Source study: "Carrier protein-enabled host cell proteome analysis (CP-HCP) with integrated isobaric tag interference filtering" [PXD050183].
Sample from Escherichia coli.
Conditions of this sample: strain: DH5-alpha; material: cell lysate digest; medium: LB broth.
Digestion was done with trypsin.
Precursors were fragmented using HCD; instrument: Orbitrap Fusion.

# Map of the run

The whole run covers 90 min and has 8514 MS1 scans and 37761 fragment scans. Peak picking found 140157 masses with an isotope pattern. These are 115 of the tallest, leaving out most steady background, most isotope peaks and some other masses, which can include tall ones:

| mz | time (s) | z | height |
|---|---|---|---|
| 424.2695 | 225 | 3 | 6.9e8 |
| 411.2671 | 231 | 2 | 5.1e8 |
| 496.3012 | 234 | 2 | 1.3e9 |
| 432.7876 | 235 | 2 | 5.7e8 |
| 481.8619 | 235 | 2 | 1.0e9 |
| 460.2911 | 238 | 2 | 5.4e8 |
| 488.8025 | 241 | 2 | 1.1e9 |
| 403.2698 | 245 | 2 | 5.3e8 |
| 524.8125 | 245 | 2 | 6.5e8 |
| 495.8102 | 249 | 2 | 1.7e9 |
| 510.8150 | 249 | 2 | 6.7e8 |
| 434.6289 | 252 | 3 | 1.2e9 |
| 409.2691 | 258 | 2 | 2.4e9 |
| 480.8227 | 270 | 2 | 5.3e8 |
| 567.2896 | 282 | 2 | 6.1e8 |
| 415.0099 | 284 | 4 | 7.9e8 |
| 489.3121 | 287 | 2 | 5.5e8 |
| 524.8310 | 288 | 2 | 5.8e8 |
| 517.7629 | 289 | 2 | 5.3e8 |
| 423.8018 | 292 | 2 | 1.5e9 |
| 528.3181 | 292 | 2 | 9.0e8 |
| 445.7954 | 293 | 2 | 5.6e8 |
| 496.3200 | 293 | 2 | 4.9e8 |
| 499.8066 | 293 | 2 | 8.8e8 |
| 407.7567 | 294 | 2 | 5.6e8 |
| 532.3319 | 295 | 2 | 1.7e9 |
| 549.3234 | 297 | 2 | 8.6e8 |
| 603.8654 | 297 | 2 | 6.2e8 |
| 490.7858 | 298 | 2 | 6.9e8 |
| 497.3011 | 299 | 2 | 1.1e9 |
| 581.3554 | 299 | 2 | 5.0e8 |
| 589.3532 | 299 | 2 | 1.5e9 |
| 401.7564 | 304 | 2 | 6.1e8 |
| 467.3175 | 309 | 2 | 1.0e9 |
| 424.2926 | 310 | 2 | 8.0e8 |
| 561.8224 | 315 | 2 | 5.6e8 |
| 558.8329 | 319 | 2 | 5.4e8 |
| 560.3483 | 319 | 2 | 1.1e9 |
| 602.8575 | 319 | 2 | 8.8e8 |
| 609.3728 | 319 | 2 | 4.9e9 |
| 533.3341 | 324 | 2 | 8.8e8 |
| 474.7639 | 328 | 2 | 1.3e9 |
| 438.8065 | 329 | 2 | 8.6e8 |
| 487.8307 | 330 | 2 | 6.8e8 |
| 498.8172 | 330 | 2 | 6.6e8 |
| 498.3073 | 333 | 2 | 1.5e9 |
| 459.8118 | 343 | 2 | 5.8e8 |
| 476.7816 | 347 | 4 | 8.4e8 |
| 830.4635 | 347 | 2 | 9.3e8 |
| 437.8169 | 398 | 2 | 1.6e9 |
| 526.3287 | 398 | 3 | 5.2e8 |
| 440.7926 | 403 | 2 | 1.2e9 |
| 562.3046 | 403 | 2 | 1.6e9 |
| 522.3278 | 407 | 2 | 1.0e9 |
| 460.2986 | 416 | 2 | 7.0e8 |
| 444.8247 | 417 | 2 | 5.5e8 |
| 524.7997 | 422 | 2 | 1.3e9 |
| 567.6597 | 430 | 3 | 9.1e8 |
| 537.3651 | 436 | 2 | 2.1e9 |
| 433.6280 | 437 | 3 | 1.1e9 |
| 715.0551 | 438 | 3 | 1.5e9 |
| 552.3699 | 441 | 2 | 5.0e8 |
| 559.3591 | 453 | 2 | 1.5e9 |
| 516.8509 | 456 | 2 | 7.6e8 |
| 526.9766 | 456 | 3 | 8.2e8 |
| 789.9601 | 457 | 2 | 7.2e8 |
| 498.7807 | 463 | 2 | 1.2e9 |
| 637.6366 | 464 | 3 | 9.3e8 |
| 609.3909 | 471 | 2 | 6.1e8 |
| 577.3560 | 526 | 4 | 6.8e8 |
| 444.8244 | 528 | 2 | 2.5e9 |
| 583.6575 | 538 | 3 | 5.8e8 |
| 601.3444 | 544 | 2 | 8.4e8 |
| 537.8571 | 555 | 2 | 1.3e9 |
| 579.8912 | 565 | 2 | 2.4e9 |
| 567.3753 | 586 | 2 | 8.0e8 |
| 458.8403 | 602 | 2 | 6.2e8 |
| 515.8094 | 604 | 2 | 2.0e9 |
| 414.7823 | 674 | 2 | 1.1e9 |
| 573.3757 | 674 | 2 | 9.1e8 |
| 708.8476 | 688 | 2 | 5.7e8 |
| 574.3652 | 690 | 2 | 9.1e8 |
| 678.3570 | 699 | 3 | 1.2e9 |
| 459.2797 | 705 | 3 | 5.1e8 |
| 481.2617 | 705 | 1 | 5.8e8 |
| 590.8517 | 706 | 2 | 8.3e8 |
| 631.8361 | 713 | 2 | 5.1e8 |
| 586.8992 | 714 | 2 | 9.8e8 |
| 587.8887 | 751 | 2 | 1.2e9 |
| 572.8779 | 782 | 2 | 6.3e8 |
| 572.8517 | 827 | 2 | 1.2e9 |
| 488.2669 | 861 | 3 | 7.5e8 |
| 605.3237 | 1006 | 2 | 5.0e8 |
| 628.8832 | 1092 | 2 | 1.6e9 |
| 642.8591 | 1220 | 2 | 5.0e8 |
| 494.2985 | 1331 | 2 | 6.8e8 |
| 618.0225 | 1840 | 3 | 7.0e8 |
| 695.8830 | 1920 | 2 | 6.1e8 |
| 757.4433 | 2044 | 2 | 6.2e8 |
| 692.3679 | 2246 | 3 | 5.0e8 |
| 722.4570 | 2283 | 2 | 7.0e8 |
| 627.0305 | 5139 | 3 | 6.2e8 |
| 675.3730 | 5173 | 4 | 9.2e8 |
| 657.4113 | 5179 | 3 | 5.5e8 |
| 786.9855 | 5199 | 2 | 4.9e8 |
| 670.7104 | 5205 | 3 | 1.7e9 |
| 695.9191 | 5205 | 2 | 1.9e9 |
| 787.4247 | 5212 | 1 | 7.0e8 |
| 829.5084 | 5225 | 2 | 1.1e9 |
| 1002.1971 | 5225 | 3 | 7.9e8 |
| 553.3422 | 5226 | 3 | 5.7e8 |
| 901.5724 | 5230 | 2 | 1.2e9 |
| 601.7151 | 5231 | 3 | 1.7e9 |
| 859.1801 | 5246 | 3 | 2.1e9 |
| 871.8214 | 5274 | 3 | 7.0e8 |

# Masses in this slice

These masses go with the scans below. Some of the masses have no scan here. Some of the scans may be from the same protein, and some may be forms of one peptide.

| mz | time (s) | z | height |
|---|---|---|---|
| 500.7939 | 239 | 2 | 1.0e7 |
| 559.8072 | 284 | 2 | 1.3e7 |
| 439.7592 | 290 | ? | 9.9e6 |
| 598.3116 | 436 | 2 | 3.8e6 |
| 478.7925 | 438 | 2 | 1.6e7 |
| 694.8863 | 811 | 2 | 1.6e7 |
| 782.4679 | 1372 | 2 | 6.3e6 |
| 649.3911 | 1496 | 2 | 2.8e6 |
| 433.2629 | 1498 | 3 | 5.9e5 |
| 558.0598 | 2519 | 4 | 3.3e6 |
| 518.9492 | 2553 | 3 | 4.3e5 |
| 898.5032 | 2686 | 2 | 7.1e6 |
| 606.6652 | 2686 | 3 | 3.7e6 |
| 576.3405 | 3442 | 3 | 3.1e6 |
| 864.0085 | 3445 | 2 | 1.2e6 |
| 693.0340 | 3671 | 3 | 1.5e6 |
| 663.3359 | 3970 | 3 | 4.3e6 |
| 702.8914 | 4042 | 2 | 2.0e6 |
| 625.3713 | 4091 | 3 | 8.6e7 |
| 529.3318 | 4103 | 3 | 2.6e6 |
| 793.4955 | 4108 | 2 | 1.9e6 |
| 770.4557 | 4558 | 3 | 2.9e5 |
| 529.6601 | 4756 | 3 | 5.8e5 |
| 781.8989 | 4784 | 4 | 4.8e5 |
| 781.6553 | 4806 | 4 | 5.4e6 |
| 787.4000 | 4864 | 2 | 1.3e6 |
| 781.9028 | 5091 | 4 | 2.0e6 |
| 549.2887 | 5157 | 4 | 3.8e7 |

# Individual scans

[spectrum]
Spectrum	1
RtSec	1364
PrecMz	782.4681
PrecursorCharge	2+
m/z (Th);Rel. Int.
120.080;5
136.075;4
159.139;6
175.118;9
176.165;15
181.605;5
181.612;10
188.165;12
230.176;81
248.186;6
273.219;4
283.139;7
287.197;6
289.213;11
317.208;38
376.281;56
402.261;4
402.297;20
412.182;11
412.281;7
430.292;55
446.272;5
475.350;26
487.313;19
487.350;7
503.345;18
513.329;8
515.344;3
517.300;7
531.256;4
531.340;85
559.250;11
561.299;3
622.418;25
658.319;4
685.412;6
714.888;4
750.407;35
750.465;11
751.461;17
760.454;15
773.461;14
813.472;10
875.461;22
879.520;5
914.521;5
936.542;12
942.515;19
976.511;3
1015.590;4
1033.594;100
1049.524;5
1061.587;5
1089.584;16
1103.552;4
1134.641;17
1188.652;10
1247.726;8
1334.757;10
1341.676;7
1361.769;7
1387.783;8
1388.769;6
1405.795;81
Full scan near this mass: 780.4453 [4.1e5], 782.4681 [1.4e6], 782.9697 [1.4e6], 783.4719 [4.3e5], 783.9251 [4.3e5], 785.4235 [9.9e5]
Labelled peaks: imm(F) 120.080 | a_1+ 289.213 | b_1+ 317.208 | y_1+ 376.281 | a_2+ 402.297 | b_2-H2O+ 412.281 | b_2+ 430.292 | y_2+ 475.350 | a_3+ 503.345 | b_3-H2O+ 513.329 | y_7++ 517.300 | b_3+ 531.340 | int. PGQEF 559.250 | y_3+ 622.418 | int. PGQEFV 658.319 | b_5+ 685.412 | y_4+ 751.461 | p-H2O++ 773.461 | b_6+ 813.472 | y_5+ 879.520 | a_7+ 914.521 | y_6+ 936.542 | b_7+ 942.515 | y_7-H2O+ 1015.590 | y_7+ 1033.594 | a_8+ 1061.587 | b_8+ 1089.584 | y_8+ 1134.641 | b_9+ 1188.652 | y_9+ 1247.726
Matches:
- [+229.1629]-SLTPGQEFVK[+229.1629] (0.99)
From: Signal recognition particle protein (ffh, P0AGD9)

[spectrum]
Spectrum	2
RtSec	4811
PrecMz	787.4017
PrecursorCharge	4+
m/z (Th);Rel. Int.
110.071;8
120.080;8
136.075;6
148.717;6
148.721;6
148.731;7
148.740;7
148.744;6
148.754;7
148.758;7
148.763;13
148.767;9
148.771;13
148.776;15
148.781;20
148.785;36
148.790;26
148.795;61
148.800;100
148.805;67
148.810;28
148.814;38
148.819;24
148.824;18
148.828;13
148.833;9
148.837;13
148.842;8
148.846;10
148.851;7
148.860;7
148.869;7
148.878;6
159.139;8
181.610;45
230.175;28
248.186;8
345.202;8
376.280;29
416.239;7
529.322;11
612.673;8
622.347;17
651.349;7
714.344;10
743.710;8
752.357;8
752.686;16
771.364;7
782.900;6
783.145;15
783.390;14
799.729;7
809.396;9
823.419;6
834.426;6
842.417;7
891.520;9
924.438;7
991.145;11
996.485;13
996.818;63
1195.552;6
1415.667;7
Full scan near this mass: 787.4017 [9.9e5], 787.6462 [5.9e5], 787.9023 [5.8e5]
Labelled peaks: imm(H) 110.071 | imm(Y) 136.075 | b_1+ 345.202 | y_1+ 376.280 | b_2+ 416.239 | b_3+ 529.322 | y_3+ 622.347 | y_12+++ 651.349 | b_14+++ 752.686 | p-H2O++++ 782.900 | p-NH3++++ 783.145 | p-NH3++++ 13C 783.390 | b_16+++ 809.396 | b_10++ 834.426 | b_17+++ 842.417 | y_6+ 891.520 | b_19+++ 924.438 | b_8+ 1195.552
Matches:
- [+229.1629]-DALMQEYDDK[+229.1629]WHQDGLVMDK[+229.1629], carrying a sodium ion in place of a proton (+21.982 Da) at an undetermined site (0.35)
From: Aminopeptidase N (pepN, P04825) (or a close relative), if the peptide is right

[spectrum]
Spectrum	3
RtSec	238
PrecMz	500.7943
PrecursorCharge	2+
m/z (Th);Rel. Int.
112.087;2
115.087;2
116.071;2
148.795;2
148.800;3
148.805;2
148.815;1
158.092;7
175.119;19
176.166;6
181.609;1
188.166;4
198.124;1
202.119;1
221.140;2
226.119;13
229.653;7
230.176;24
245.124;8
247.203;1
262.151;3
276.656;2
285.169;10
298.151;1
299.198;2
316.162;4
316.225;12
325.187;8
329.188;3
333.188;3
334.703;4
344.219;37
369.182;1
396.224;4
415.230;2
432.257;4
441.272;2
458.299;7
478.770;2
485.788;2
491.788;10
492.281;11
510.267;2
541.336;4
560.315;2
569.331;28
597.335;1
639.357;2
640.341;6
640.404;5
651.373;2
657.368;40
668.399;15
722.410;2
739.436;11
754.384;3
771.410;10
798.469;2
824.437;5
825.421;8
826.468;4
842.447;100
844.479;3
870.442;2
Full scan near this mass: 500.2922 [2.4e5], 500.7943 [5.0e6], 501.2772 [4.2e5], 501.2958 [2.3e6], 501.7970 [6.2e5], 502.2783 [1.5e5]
Labelled peaks: imm(R-NH3) 112.087 | y_1-NH3+ 158.092 | y_1+ 175.119 | int. PQ-CO 198.124 | int. PQ 226.119 | y_2-NH3+ 245.124 | y_2+ 262.151 | y_3-NH3+ 316.162 | int. PQV 325.187 | y_6++ 329.188 | y_3+ 333.188 | int. PQVA 396.224 | y_4-NH3+ 415.230 | y_4+ 432.257 | p-H2O++ 491.788 | p-NH3++ 492.281 | y_5+ 560.315 | y_6-H2O+ 639.357 | y_6-NH3+ 640.341 | b_4-NH3+ 651.373 | y_6+ 657.368 | b_4+ 668.399 | b_5-NH3+ 722.410 | b_5+ 739.436 | a_6+ 798.469 | b_6+ 826.468
Matches:
- [+229.1629]-NPQVASR (0.99)
From: Aminopeptidase N (pepN, P04825)

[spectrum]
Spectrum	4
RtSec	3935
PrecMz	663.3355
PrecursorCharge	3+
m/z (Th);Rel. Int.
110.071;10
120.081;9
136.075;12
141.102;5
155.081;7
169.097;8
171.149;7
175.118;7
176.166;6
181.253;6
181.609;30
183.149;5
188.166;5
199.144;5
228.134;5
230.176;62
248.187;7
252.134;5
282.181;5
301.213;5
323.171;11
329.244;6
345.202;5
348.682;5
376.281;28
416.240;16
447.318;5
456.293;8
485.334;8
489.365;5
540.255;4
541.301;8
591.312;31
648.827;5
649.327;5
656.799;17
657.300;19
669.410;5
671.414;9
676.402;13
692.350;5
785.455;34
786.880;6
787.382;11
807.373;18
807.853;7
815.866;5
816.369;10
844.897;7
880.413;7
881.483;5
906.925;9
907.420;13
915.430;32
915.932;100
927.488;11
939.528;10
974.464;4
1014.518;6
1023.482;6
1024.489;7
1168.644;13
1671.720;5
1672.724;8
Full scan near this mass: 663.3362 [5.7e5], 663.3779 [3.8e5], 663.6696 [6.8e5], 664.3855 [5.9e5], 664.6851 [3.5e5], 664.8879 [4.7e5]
Labelled peaks: nothing assigned
Matches: unknown

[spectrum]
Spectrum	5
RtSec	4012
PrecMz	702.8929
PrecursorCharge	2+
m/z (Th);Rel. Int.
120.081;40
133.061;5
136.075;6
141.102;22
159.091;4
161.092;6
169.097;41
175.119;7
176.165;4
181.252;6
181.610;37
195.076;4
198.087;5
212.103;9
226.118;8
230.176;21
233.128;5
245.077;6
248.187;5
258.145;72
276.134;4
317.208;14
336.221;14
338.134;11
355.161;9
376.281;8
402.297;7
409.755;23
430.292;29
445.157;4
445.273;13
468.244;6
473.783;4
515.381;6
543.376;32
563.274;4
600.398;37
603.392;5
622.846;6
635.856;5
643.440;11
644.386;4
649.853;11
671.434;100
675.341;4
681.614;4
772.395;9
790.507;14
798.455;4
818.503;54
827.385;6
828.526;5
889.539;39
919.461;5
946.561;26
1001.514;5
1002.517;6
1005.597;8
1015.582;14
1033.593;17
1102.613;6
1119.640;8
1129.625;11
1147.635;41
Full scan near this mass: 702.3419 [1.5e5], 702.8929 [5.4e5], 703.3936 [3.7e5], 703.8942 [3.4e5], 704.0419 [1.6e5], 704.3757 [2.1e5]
Labelled peaks: imm(F) 120.081 | int. PA-CO 141.102 | y_2+ 161.092 | int. PA 169.097 | int. NP 212.103 | y_3+ 258.145 | int. GAF 276.134 | b_1+ 317.208 | y_4-NH3+ 355.161 | a_2+ 402.297 | b_2+ 430.292 | a_3+ 515.381 | b_3+ 543.376 | b_4+ 600.398 | a_5+ 643.440 | b_5+ 671.434 | a_6+ 790.507 | b_6+ 818.503 | b_7+ 889.539 | b_8+ 946.561 | a_9+ 1005.597 | b_9-H2O+ 1015.582 | b_9+ 1033.593 | a_10+ 1119.640 | b_10-H2O+ 1129.625 | b_10+ 1147.635
Matches:
- [+229.1629]-SLIGAFAGSNPAA (0.99)
From: Aminopeptidase N (pepN, P04825)

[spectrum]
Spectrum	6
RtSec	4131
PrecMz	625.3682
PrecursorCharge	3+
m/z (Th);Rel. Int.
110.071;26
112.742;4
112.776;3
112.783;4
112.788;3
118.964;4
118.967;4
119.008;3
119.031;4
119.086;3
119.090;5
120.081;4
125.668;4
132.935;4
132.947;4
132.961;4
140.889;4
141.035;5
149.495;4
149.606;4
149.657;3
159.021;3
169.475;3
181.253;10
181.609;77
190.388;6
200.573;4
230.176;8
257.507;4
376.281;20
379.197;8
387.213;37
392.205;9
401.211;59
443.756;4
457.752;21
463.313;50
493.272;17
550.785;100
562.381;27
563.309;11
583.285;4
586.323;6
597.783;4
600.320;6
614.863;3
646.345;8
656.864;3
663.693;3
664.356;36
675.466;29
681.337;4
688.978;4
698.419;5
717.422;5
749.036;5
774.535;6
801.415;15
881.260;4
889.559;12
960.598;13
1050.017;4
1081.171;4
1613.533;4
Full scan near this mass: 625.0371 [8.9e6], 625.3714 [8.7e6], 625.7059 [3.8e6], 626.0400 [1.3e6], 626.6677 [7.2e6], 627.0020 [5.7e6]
Labelled peaks: imm(H) 110.071 | imm(F) 120.081 | y_1+ 376.281 | b_5-H2O++ 392.205 | b_5++ 401.211 | b_6++ 457.752 | y_2+ 463.313 | b_7++ 493.272 | b_8++ 550.785 | y_3+ 562.381 | b_3+ 563.309 | b_9++ 600.320 | b_4-H2O+ 646.345 | b_10++ 656.864 | b_4+ 664.356 | y_4+ 675.466 | y_5+ 774.535 | b_5+ 801.415 | y_6+ 889.559 | y_7+ 960.598
Matches:
- [+229.1629]-FGETHLADVLVSK[+229.1629] (0.99)
From: Aminopeptidase N (pepN, P04825)

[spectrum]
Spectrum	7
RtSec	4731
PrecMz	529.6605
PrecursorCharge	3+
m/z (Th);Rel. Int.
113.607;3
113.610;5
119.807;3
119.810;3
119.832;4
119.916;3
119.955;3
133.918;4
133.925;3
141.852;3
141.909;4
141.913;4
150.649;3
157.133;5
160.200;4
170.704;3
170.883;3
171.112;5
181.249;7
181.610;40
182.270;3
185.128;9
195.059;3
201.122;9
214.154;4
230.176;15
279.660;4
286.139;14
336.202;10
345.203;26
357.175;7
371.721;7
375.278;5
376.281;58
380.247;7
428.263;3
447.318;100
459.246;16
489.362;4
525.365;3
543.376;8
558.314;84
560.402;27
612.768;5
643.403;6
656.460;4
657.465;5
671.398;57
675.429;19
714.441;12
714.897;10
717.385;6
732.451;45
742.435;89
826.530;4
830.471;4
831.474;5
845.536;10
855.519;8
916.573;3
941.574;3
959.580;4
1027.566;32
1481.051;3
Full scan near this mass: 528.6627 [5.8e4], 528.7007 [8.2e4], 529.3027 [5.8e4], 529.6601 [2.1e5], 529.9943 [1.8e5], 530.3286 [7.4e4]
Labelled peaks: int. LA-CO 157.133 | int. LG 171.112 | int. LA 185.128 | b_1+ 345.203 | y_1+ 376.281 | y_2+ 447.318 | b_2+ 459.246 | y_3-NH3+ 543.376 | b_3+ 558.314 | y_3+ 560.402 | a_4+ 643.403 | b_4+ 671.398 | y_4+ 675.429 | y_5-H2O+ 714.441 | y_5+ 732.451 | b_5+ 742.435 | y_6+ 845.536 | b_6+ 855.519 | y_7+ 916.573 | b_8+ 1027.566
Matches:
- [+229.1629]-N[+0.9840]NVLALGDLAK[+229.1629] (0.98)
From: Probable hydrolase YcaC (ycaC, P21367)

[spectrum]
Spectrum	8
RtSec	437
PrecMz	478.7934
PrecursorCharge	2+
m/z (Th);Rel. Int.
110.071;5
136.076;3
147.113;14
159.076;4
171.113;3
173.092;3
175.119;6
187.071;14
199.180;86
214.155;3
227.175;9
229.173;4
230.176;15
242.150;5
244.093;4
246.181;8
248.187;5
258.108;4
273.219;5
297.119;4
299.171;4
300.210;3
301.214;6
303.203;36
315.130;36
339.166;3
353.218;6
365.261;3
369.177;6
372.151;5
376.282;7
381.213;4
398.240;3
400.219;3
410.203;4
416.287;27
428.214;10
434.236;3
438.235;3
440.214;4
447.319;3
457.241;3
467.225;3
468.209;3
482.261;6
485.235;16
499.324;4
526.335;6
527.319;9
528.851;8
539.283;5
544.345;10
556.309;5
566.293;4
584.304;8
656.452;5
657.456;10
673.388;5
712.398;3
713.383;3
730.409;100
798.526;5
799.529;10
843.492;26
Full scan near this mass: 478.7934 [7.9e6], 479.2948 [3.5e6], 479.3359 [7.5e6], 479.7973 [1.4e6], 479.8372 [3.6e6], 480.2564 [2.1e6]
Labelled peaks: nothing assigned
Matches: unknown

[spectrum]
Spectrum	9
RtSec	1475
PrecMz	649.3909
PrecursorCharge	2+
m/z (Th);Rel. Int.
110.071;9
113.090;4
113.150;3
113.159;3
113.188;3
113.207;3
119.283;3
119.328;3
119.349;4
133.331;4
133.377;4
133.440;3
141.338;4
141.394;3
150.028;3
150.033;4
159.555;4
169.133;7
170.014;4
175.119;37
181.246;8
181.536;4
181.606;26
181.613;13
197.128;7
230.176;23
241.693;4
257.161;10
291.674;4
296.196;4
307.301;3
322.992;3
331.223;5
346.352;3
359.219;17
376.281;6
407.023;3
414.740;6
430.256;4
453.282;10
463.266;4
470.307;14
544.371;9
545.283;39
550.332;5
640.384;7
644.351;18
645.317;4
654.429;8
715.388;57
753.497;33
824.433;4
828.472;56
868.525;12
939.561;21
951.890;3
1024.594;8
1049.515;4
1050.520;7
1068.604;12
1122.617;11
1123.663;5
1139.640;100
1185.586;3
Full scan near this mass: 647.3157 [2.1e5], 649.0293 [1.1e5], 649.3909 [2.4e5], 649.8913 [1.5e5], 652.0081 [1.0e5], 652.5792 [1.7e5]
Labelled peaks: int. PV-CO 169.133 | y_1+ 175.119 | int. PV 197.128 | y_2-NH3+ 257.161 | int. PVV 296.196 | a_1+ 331.223 | b_1+ 359.219 | b_2+ 430.256 | y_4-NH3+ 453.282 | y_4+ 470.307 | b_3+ 545.283 | p-H2O++ 640.384 | b_4+ 644.351 | y_6+ 654.429 | b_5+ 715.388 | y_7+ 753.497 | b_6+ 828.472 | y_8+ 868.525 | y_9+ 939.561 | b_8+ 1024.594 | b_9+ 1123.663
Matches:
- [+229.1629]-EADVALPVVR (0.99)
From: Signal recognition particle protein (ffh, P0AGD9)

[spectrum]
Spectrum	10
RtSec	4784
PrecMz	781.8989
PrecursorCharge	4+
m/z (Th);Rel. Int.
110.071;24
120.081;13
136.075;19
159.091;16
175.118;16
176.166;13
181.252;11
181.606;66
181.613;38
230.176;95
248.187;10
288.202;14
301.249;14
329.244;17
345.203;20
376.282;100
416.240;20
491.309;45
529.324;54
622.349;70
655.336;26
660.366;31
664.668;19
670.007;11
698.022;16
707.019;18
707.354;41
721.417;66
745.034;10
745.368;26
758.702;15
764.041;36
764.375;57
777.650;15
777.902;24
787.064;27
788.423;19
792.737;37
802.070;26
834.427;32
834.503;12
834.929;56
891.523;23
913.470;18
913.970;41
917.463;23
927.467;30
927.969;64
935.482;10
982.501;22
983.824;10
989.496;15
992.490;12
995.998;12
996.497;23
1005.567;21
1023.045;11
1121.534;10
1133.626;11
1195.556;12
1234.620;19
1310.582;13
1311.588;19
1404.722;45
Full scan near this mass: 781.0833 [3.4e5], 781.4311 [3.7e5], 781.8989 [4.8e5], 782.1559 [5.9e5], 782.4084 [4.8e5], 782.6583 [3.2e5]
Labelled peaks: imm(H) 110.071 | imm(Y) 136.075 | imm(W) 159.091 | b_1+ 345.203 | y_1+ 376.282 | b_2+ 416.240 | y_2+ 491.309 | b_3+ 529.324 | y_3+ 622.349 | b_4+ 660.366 | b_13+++ 707.019 | b_13+++ 13C 707.354 | y_4+ 721.417 | b_14+++ 745.368 | b_15+++ 764.375 | p-NH3++++ 777.650 | p-NH3++++ 13C 777.902 | b_5+ 788.423 | b_16+++ 802.070 | b_10++ 834.427 | y_5+ 834.503 | b_10++ 13C 834.929 | y_6+ 891.523 | b_6+ 917.463 | b_11++ 927.467 | b_11++ 13C 927.969 | b_12++ 995.998 | b_12++ 13C 996.497 | y_13++ 1023.045 | b_8+ 1195.556 | b_9+ 1310.582 | b_9+ 13C 1311.588
Matches:
- [+229.1629]-DALMQEYDDK[+229.1629]WHQDGLVMDK[+229.1629] (0.99)
From: Aminopeptidase N (pepN, P04825) (or a close relative)

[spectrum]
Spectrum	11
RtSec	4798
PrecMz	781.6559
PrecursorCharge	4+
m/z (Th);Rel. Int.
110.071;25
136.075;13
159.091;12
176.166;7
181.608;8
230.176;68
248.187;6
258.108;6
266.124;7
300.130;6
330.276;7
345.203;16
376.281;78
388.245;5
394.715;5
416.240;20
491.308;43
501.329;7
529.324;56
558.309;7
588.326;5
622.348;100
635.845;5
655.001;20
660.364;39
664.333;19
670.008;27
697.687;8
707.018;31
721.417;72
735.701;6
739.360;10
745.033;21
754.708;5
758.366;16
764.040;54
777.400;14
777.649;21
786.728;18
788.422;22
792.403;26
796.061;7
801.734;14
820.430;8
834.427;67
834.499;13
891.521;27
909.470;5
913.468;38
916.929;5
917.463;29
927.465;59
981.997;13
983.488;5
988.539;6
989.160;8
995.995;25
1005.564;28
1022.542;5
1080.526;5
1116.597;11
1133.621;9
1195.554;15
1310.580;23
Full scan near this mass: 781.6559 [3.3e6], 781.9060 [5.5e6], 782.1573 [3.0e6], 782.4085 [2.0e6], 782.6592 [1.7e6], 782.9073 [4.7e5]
Labelled peaks: imm(H) 110.071 | imm(Y) 136.075 | imm(W) 159.091 | int. QE 258.108 | int. HQ 266.124 | int. QNG 300.130 | b_1+ 345.203 | y_1+ 376.281 | a_2+ 388.245 | b_2+ 416.240 | y_2+ 491.308 | a_3+ 501.329 | b_3+ 529.324 | y_8-H2O++ 558.309 | int. DDK[+229.1629] 588.326 | y_3+ 622.348 | y_9++ 635.845 | b_4+ 660.364 | b_12+++ 664.333 | b_13+++ 707.018 | y_4+ 721.417 | b_14+++ 745.033 | b_15+++ 764.040 | p-NH3++++ 777.400 | p-NH3++++ 13C 777.649 | b_5+ 788.422 | b_16+++ 801.734 | b_10++ 834.427 | y_5+ 834.499 | y_6+ 891.521 | b_6+ 917.463 | b_11++ 927.465 | y_7-NH3+ 988.539 | b_12++ 995.995 | y_7+ 1005.564 | y_13++ 1022.542 | b_7+ 1080.526 | y_8-NH3+ 1116.597 | y_8+ 1133.621 | b_8+ 1195.554 | b_9+ 1310.580
Matches:
- [+229.1629]-DALMQEYDDK[+229.1629]WHQNGLVMDK[+229.1629] (0.99)
From: Aminopeptidase N (pepN, P04825)

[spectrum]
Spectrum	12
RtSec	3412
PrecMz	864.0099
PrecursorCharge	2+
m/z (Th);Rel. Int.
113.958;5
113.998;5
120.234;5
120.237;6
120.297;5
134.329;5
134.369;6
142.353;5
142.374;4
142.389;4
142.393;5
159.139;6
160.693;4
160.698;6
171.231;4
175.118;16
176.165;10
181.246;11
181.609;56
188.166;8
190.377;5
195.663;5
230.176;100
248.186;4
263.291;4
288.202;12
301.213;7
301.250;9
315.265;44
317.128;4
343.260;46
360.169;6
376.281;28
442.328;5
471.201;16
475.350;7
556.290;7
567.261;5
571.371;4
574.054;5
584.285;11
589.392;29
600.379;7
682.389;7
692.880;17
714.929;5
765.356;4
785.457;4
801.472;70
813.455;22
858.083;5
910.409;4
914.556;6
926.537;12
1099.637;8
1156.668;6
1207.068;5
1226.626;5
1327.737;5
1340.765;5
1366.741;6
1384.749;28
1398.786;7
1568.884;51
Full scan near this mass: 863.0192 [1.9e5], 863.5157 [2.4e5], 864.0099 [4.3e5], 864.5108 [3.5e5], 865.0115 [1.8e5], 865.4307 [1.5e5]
Labelled peaks: a_1+ 315.265 | int. MGQ 317.128 | b_1+ 343.260 | y_1+ 376.281 | y_2+ 475.350 | y_3+ 589.392 | y_11++ 692.880 | a_6+ 785.457 | y_5+ 801.472 | b_6+ 813.455 | y_6+ 914.556 | b_7+ 926.537 | y_8+ 1099.637 | y_11-H2O+ 1366.741 | y_11+ 1384.749
Matches:
- [+229.1629]-LPGMGQIPDNVK[+229.1629] (0.99)
From: Signal recognition particle protein (ffh, P0AGD9)

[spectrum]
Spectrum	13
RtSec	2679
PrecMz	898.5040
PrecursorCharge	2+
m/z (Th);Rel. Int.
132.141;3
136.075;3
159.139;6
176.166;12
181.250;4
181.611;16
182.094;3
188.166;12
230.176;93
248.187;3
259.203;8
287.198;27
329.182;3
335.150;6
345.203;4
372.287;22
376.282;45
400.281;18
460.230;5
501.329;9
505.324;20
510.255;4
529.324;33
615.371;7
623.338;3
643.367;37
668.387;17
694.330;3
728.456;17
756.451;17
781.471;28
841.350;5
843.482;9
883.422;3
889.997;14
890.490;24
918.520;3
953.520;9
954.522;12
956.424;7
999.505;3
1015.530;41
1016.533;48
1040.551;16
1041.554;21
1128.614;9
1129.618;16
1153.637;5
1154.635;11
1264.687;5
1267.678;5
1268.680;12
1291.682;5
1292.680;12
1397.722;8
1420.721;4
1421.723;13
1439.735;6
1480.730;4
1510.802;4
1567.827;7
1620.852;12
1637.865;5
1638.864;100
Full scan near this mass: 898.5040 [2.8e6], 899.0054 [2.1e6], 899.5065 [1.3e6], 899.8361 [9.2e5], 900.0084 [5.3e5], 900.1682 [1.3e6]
Labelled peaks: imm(Y) 136.075 | a_1+ 259.203 | b_1+ 287.198 | a_2+ 372.287 | y_1+ 376.282 | b_2+ 400.281 | a_3+ 501.329 | y_2+ 505.324 | b_3+ 529.324 | a_4+ 615.371 | b_4+ 643.367 | y_3+ 668.387 | a_5+ 728.456 | b_5+ 756.451 | y_4+ 781.471 | b_6+ 843.482 | p-NH3++ 889.997 | y_6+ 953.520 | b_8+ 1015.530 | b_8+ 13C 1016.533 | y_7+ 1040.551 | b_9+ 1128.614 | y_8+ 1153.637 | y_9+ 1267.678 | b_10+ 1291.682 | b_11+ 1420.721
Matches:
- [+229.1629]-GLENLSGDLYEK[+229.1629] (0.99)
From: Aminopeptidase N (pepN, P04825)

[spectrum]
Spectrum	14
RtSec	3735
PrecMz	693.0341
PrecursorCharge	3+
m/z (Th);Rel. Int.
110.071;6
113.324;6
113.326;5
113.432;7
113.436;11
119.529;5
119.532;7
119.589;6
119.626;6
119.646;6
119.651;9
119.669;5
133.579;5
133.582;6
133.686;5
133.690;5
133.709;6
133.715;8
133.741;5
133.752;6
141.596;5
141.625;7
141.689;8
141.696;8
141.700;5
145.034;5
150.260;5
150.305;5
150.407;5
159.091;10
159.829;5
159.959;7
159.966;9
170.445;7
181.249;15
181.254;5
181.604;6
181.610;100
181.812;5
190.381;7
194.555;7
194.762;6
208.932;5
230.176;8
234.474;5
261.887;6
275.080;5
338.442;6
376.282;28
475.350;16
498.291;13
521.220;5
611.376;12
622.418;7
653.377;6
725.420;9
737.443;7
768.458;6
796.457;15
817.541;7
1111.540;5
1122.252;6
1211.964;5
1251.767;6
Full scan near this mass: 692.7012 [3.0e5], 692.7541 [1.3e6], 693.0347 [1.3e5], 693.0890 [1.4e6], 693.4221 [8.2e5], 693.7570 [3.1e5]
Labelled peaks: imm(W) 159.091 | y_1+ 376.282 | y_2+ 475.350 | b_3+ 498.291 | b_4+ 611.376 | y_3+ 622.418 | b_5+ 725.420 | y_4+ 737.443 | a_6+ 768.458 | b_6+ 796.457
Matches:
- [+229.1629]-PGNINAWDNEDFVK[+229.1629] (0.99)
From: Probable hydrolase YcaC (ycaC, P21367)

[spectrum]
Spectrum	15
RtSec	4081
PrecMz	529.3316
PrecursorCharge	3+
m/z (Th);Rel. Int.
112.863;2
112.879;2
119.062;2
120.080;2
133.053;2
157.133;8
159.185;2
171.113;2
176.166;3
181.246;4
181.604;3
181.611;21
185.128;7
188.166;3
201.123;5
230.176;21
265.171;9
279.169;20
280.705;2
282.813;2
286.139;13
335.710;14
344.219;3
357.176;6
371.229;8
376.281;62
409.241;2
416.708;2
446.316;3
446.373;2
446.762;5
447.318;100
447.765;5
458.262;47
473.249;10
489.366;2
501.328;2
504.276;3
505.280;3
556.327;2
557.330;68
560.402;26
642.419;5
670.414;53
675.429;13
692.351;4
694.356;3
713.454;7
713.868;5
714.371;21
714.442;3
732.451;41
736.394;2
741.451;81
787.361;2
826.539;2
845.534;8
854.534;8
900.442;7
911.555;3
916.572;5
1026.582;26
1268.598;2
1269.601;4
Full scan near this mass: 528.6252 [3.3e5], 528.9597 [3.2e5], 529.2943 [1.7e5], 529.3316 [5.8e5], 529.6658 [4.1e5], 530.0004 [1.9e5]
Relative to scan 7, the neutral mass is about 0.99 Da lighter. The peaks in common include that scan's y_1+, y_2+, y_3+, y_4+, y_5+, y_6+ and y_7+. Moved by the same mass: that scan's b_1+ to 344.219, b_2+ to 458.262, b_3+ to 557.330, b_4+ to 670.414, b_5+ to 741.451.
Labelled peaks: int. LA-CO 157.133 | int. LG 171.113 | int. LA 185.128 | y_3++ 280.705 | b_1+ 344.219 | y_1+ 376.281 | y_2+ 447.318 | b_2+ 458.262 | b_3+ 557.330 | y_3+ 560.402 | a_4+ 642.419 | b_4+ 670.414 | y_4+ 675.429 | a_5+ 713.454 | y_5-H2O+ 714.442 | y_5+ 732.451 | b_5+ 741.451 | a_6+ 826.539 | y_6+ 845.534 | b_6+ 854.534 | b_7+ 911.555 | y_7+ 916.572 | b_8+ 1026.582
Matches:
- [+229.1629]-NNVLALGDLAK[+229.1629] (0.99)
From: Probable hydrolase YcaC (ycaC, P21367)

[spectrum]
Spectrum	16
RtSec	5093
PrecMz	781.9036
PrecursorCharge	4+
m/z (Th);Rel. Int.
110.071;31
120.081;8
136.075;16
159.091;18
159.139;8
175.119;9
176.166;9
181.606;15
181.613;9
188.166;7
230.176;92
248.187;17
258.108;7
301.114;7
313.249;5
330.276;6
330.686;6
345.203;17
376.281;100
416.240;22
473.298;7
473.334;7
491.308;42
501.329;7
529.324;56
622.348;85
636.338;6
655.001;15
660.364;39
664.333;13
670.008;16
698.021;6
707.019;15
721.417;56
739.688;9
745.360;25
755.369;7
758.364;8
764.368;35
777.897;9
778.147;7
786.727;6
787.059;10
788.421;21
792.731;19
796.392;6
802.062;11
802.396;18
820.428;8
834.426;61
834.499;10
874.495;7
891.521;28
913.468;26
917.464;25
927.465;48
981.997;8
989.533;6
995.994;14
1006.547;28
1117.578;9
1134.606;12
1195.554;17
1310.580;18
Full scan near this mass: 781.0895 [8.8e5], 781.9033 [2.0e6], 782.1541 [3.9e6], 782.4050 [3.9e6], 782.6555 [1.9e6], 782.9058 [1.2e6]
Same precursor as scan 10, but 5 min later. Recurring here: that scan's b_15+++, b_16+++, y_1+, y_2+, y_3+, y_4+, y_5+ and y_6+.
Labelled peaks: imm(H) 110.071 | imm(Y) 136.075 | imm(W) 159.091 | int. QE 258.108 | int. QDG 301.114 | b_1+ 345.203 | y_1+ 376.281 | b_2+ 416.240 | y_2-H2O+ 473.298 | y_2+ 491.308 | a_3+ 501.329 | b_3+ 529.324 | y_3+ 622.348 | y_9++ 636.338 | b_4+ 660.364 | b_12+++ 664.333 | b_13+++ 707.019 | y_4+ 721.417 | b_14+++ 745.360 | b_15+++ 764.368 | b_5+ 788.421 | b_16+++ 802.062 | b_16+++ 13C 802.396 | b_10++ 834.426 | y_5+ 834.499 | y_6-NH3+ 874.495 | y_6+ 891.521 | b_6+ 917.464 | b_11++ 927.465 | b_12++ 995.994 | y_7+ 1006.547 | y_8-NH3+ 1117.578 | y_8+ 1134.606 | b_8+ 1195.554 | b_9+ 1310.580
Matches:
- [+229.1629]-DALMQEYDDK[+229.1629]WHQDGLVMDK[+229.1629] (0.99)
From: Aminopeptidase N (pepN, P04825) (or a close relative)

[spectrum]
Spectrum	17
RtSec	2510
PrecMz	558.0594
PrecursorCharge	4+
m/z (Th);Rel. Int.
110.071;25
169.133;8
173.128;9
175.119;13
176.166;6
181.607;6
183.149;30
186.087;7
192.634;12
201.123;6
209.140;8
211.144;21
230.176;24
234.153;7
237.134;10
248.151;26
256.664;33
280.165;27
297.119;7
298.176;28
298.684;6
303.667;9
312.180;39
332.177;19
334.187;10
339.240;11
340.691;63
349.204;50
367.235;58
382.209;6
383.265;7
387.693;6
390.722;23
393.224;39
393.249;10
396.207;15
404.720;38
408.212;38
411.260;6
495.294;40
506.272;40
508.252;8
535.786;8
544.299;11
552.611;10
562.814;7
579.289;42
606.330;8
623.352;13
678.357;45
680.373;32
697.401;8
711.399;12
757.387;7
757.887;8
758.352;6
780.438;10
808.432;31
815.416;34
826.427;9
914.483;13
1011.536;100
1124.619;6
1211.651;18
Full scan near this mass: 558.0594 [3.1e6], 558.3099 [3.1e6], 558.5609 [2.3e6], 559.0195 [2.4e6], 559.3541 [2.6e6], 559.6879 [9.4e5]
Labelled peaks: imm(H) 110.071 | int. LS-CO 173.128 | y_1+ 175.119 | int. PL-CO 183.149 | int. QG 186.087 | int. LS 201.123 | int. VH-CO 209.140 | int. PL 211.144 | int. VH 237.134 | b_2++ 248.151 | int. PLS-H2O 280.165 | int. PLS 298.176 | b_3-NH3++ 303.667 | b_3++ 312.180 | b_4-NH3++ 332.177 | int. PVH 334.187 | b_4++ 340.691 | y_3+ 393.224 | b_5-NH3++ 396.207 | b_5++ 404.720 | y_7++ 408.212 | int. PLSL 411.260 | y_9++ 506.272 | y_4+ 508.252 | b_8-H2O++ 544.299 | y_10++ 562.814 | y_5+ 579.289 | y_11++ 606.330 | b_3+ 623.352 | y_6+ 678.357 | b_4+ 680.373 | y_13++ 711.399 | b_5+ 808.432 | y_7+ 815.416 | y_8+ 914.483 | y_9+ 1011.536 | y_10+ 1124.619 | y_11+ 1211.651
Matches:
- [+229.1629]-HQQGQPLSLPVHVADAFR (0.99)
From: Aminopeptidase N (pepN, P04825)

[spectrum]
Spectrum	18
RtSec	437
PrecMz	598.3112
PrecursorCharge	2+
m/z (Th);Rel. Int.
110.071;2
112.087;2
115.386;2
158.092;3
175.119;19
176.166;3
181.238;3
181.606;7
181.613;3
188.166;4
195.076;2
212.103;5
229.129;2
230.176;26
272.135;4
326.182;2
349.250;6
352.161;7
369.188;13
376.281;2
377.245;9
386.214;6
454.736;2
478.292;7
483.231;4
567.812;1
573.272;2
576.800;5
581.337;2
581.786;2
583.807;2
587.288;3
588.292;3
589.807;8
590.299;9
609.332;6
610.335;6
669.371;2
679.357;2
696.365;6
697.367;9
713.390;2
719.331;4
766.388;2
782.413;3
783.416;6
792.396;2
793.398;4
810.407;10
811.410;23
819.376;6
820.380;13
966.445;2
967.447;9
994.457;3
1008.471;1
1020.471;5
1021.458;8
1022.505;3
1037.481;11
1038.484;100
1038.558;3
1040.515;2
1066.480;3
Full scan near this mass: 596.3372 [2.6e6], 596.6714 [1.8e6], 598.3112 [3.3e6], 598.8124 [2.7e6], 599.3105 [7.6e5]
Labelled peaks: imm(R-NH3) 112.087 | y_1-NH3+ 158.092 | y_1+ 175.119 | y_2-NH3+ 272.135 | a_1+ 349.250 | y_3-NH3+ 369.188 | b_1+ 377.245 | y_3+ 386.214 | b_2+ 478.292 | y_4-NH3+ 483.231 | a_3+ 581.337 | y_5+ 587.288 | p-NH3++ 589.807 | b_3+ 609.332 | b_4+ 696.365 | a_5+ 782.413 | b_5-H2O+ 792.396 | b_5+ 810.407 | y_7+ 819.376
Matches:
- [+229.1629]-FTMSNPNR (0.98)
From: Aminopeptidase N (pepN, P04825)

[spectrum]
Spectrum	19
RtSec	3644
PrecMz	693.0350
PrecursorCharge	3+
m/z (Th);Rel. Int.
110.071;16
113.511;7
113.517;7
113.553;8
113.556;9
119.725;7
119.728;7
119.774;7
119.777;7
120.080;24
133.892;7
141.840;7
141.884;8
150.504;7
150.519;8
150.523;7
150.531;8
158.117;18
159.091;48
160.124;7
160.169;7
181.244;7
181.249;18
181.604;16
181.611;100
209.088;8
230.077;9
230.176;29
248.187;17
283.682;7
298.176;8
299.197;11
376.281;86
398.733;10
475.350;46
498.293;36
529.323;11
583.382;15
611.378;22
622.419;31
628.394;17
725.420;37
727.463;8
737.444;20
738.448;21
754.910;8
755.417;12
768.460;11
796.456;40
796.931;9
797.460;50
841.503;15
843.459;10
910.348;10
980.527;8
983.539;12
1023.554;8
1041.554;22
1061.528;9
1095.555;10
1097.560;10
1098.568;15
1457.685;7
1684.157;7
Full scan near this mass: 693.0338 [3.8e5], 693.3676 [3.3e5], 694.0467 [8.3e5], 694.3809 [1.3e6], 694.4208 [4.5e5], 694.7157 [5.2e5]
The same precursor as scan 14, but 2 min earlier. Recurring here: that scan's b_3+, b_4+, b_5+, b_6+, y_1+, y_2+, y_3+ and y_4+.
Labelled peaks: imm(F) 120.080 | imm(W) 159.091 | y_1+ 376.281 | y_2+ 475.350 | b_3+ 498.293 | a_4+ 583.382 | b_4+ 611.378 | y_3+ 622.419 | b_5+ 725.420 | y_4+ 737.444 | a_6+ 768.460 | b_6+ 796.456 | y_6+ 980.527 | y_7+ 1095.555 | b_8+ 1097.560
Matches:
- [+229.1629]-PGNINAWDNEDFVK[+229.1629] (0.99)
From: Probable hydrolase YcaC (ycaC, P21367)

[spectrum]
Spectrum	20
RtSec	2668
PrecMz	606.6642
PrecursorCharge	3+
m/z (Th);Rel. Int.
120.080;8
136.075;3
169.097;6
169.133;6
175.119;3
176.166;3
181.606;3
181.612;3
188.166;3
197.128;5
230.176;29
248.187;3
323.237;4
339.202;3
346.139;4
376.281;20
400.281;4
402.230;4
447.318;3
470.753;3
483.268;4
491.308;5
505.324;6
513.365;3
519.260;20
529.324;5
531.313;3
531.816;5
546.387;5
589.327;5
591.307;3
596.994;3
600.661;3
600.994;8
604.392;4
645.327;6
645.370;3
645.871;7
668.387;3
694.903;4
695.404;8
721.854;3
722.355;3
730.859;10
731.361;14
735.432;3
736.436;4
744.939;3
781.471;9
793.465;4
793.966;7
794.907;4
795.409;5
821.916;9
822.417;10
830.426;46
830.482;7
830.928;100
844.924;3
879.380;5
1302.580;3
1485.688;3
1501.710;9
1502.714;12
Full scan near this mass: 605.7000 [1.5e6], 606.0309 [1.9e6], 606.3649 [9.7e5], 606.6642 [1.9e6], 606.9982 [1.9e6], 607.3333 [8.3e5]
Labelled peaks: imm(Y) 136.075 | y_1+ 376.281 | b_2+ 400.281 | y_2+ 505.324 | b_3+ 529.324 | p-H2O+++ 600.661 | p-NH3+++ 600.994 | y_9++ 645.327 | y_3+ 668.387 | y_4+ 781.471
Matches:
- [+229.1629]-GLENLSGDLYEK[+229.1629], carrying a sodium ion in place of a proton (+21.982 Da) at an undetermined site (0.40)
From: Aminopeptidase N (pepN, P04825), if the peptide is right

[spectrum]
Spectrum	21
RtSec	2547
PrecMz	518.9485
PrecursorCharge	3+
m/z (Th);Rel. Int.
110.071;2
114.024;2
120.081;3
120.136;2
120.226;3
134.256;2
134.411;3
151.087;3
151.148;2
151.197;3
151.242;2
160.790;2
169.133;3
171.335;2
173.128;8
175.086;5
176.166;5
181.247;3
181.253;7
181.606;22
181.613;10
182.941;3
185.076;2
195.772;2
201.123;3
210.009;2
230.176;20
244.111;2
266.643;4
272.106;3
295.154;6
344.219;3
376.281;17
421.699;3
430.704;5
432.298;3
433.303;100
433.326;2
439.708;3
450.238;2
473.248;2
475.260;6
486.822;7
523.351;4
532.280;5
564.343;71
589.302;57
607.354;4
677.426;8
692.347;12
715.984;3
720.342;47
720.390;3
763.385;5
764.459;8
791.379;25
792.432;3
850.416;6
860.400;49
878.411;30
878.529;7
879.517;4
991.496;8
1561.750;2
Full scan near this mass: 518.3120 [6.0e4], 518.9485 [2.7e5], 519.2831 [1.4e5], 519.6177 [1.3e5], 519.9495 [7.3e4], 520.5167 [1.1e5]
Labelled peaks: b_1+ 344.219 | y_1+ 376.281 | y_2+ 433.303 | b_2+ 475.260 | b_3+ 532.280 | y_3+ 564.343 | b_4+ 589.302 | y_4+ 677.426 | a_5+ 692.347 | b_5+ 720.342 | a_6+ 763.385 | y_5+ 764.459 | b_6+ 791.379 | a_7+ 850.416 | b_7-H2O+ 860.400 | b_7+ 878.411 | b_8+ 991.496
Matches:
- [+229.1629]-NMGGMASLMGK[+229.1629] (0.99)
From: Signal recognition particle protein (ffh, P0AGD9)

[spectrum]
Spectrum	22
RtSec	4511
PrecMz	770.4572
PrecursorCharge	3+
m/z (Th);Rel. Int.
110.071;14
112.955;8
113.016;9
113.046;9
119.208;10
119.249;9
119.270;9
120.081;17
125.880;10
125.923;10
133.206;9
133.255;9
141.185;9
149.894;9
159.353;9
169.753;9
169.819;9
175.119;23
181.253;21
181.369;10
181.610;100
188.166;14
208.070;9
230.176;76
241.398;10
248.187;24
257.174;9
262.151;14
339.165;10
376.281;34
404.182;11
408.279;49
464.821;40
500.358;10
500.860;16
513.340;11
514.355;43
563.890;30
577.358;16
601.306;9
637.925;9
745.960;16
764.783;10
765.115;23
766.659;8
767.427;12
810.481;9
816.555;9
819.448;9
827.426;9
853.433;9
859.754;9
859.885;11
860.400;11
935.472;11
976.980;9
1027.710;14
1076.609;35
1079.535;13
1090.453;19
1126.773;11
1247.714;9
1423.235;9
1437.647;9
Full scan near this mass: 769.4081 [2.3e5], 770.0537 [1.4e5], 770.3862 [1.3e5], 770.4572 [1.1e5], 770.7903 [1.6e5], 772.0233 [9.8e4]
Labelled peaks: imm(F) 120.081 | y_1+ 376.281 | b_3++ 408.279 | b_4++ 464.821 | b_5++ 514.355 | b_6++ 563.890 | y_3+ 577.358 | p-NH3+++ 764.783 | p-NH3+++ 13C 765.115 | y_6+ 935.472 | b_5+ 1027.710 | b_6+ 1126.773
Matches:
- [+229.1629]-IK[+229.1629]DLVVFTDENNSK[+229.1629] (0.99)
From: Lipopolysaccharide core heptose(II) kinase WaaY (waaY, P27240)

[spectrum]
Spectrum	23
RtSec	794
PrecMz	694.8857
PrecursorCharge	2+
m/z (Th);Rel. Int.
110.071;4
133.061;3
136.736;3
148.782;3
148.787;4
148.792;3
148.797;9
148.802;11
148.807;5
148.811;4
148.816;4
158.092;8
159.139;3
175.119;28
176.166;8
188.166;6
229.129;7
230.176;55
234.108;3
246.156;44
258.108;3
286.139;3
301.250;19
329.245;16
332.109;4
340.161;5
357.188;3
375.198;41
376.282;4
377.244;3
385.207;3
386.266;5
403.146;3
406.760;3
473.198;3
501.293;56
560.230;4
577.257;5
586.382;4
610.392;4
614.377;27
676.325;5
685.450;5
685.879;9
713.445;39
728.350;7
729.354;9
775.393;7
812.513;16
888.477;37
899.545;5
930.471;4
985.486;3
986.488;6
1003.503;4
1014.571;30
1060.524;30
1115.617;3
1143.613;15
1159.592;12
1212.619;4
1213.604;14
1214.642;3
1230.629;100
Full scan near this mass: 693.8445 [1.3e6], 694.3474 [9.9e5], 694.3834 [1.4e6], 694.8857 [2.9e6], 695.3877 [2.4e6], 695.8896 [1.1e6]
Labelled peaks: y_1-NH3+ 158.092 | y_1+ 175.119 | y_2-NH3+ 229.129 | y_2+ 246.156 | int. GDI 286.139 | int. SDE 332.109 | y_3-H2O+ 357.188 | y_3+ 375.198 | int. GDIV 385.207 | b_2+ 386.266 | int. SDEA 403.146 | y_4-NH3+ 473.198 | b_3+ 501.293 | y_5-NH3+ 560.230 | y_5+ 577.257 | b_4+ 614.377 | y_6+ 676.325 | p-H2O++ 685.879 | b_5+ 713.445 | y_7+ 775.393 | b_6+ 812.513 | y_8+ 888.477 | b_7+ 899.545 | y_9-H2O+ 985.486 | y_9-NH3+ 986.488 | y_9+ 1003.503 | b_8+ 1014.571 | y_10+ 1060.524 | a_9+ 1115.617 | b_9+ 1143.613 | b_10+ 1214.642
Matches:
- [+229.1629]-VGDIVVSDEAR (0.99)
From: 5'-methylthioadenosine/S-adenosylhomocysteine nucleosidase (mtnN, P0AF14)

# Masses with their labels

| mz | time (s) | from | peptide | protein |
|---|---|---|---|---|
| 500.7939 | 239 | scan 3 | [+229.1629]-NPQVASR | pepN |
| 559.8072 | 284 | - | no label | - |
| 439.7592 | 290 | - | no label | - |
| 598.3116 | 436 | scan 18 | [+229.1629]-FTMSNPNR | pepN |
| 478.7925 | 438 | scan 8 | no label | - |
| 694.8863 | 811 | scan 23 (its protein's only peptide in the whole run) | [+229.1629]-VGDIVVSDEAR | mtnN (rests on one peptide) |
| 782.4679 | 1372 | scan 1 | [+229.1629]-SLTPGQEFVK[+229.1629] | ffh |
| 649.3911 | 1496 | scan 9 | [+229.1629]-EADVALPVVR | ffh |
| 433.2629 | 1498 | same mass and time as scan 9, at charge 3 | [+229.1629]-EADVALPVVR | ffh |
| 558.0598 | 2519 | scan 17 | [+229.1629]-HQQGQPLSLPVHVADAFR | pepN |
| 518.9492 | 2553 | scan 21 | [+229.1629]-NMGGMASLMGK[+229.1629] | ffh |
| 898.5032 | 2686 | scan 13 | [+229.1629]-GLENLSGDLYEK[+229.1629] | pepN |
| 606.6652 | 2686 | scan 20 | [+229.1629]-GLENLSGDLYEK[+229.1629] + a sodium ion in place of a proton (+21.982 Da) (site open) (only a guess) | pepN, if the peptide is right |
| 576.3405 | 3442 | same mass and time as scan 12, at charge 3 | [+229.1629]-LPGMGQIPDNVK[+229.1629] | ffh |
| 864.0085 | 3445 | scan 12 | [+229.1629]-LPGMGQIPDNVK[+229.1629] | ffh |
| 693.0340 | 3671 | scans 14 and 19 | [+229.1629]-PGNINAWDNEDFVK[+229.1629] | ycaC |
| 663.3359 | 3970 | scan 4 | no label | - |
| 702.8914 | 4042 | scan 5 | [+229.1629]-SLIGAFAGSNPAA | pepN |
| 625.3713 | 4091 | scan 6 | [+229.1629]-FGETHLADVLVSK[+229.1629] | pepN |
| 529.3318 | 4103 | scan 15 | [+229.1629]-NNVLALGDLAK[+229.1629] | ycaC |
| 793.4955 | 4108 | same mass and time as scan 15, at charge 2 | [+229.1629]-NNVLALGDLAK[+229.1629] | ycaC |
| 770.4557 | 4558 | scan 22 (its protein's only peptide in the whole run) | [+229.1629]-IK[+229.1629]DLVVFTDENNSK[+229.1629] | waaY (rests on one peptide) |
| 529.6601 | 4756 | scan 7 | [+229.1629]-N[+0.9840]NVLALGDLAK[+229.1629] | ycaC |
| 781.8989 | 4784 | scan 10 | [+229.1629]-DALMQEYDDK[+229.1629]WHQDGLVMDK[+229.1629] | pepN (or a close relative) |
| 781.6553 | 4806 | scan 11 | [+229.1629]-DALMQEYDDK[+229.1629]WHQNGLVMDK[+229.1629] | pepN |
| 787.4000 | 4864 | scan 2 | [+229.1629]-DALMQEYDDK[+229.1629]WHQDGLVMDK[+229.1629] + a sodium ion in place of a proton (+21.982 Da) (site open) (only a guess) | pepN (or a close relative), if the peptide is right |
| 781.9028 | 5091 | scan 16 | [+229.1629]-DALMQEYDDK[+229.1629]WHQDGLVMDK[+229.1629] | pepN (or a close relative) |
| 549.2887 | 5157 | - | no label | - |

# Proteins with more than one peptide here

- Scans 1, 9, 12 and 21: 4 peptides of Signal recognition particle protein (ffh, P0AGD9). These scans cover residues 40-49, 67-76 and 343-365 of its 453 residues.
- Scans 3, 5, 6, 10, 11, 13, 16, 17 and 18: 8 peptides of Aminopeptidase N (pepN, P04825). These scans cover residues 583-600, 690-702, 729-748, 774-781, 784-796, 819-825 and 853-864 of its 870 residues. 1 of the peptides could also come from a close relative. Scans 2 and 20 may belong here too.
- Scans 7, 14, 15 and 19: 2 peptides of Probable hydrolase YcaC (ycaC, P21367). These scans cover residues 38-48 and 85-98 of its 208 residues.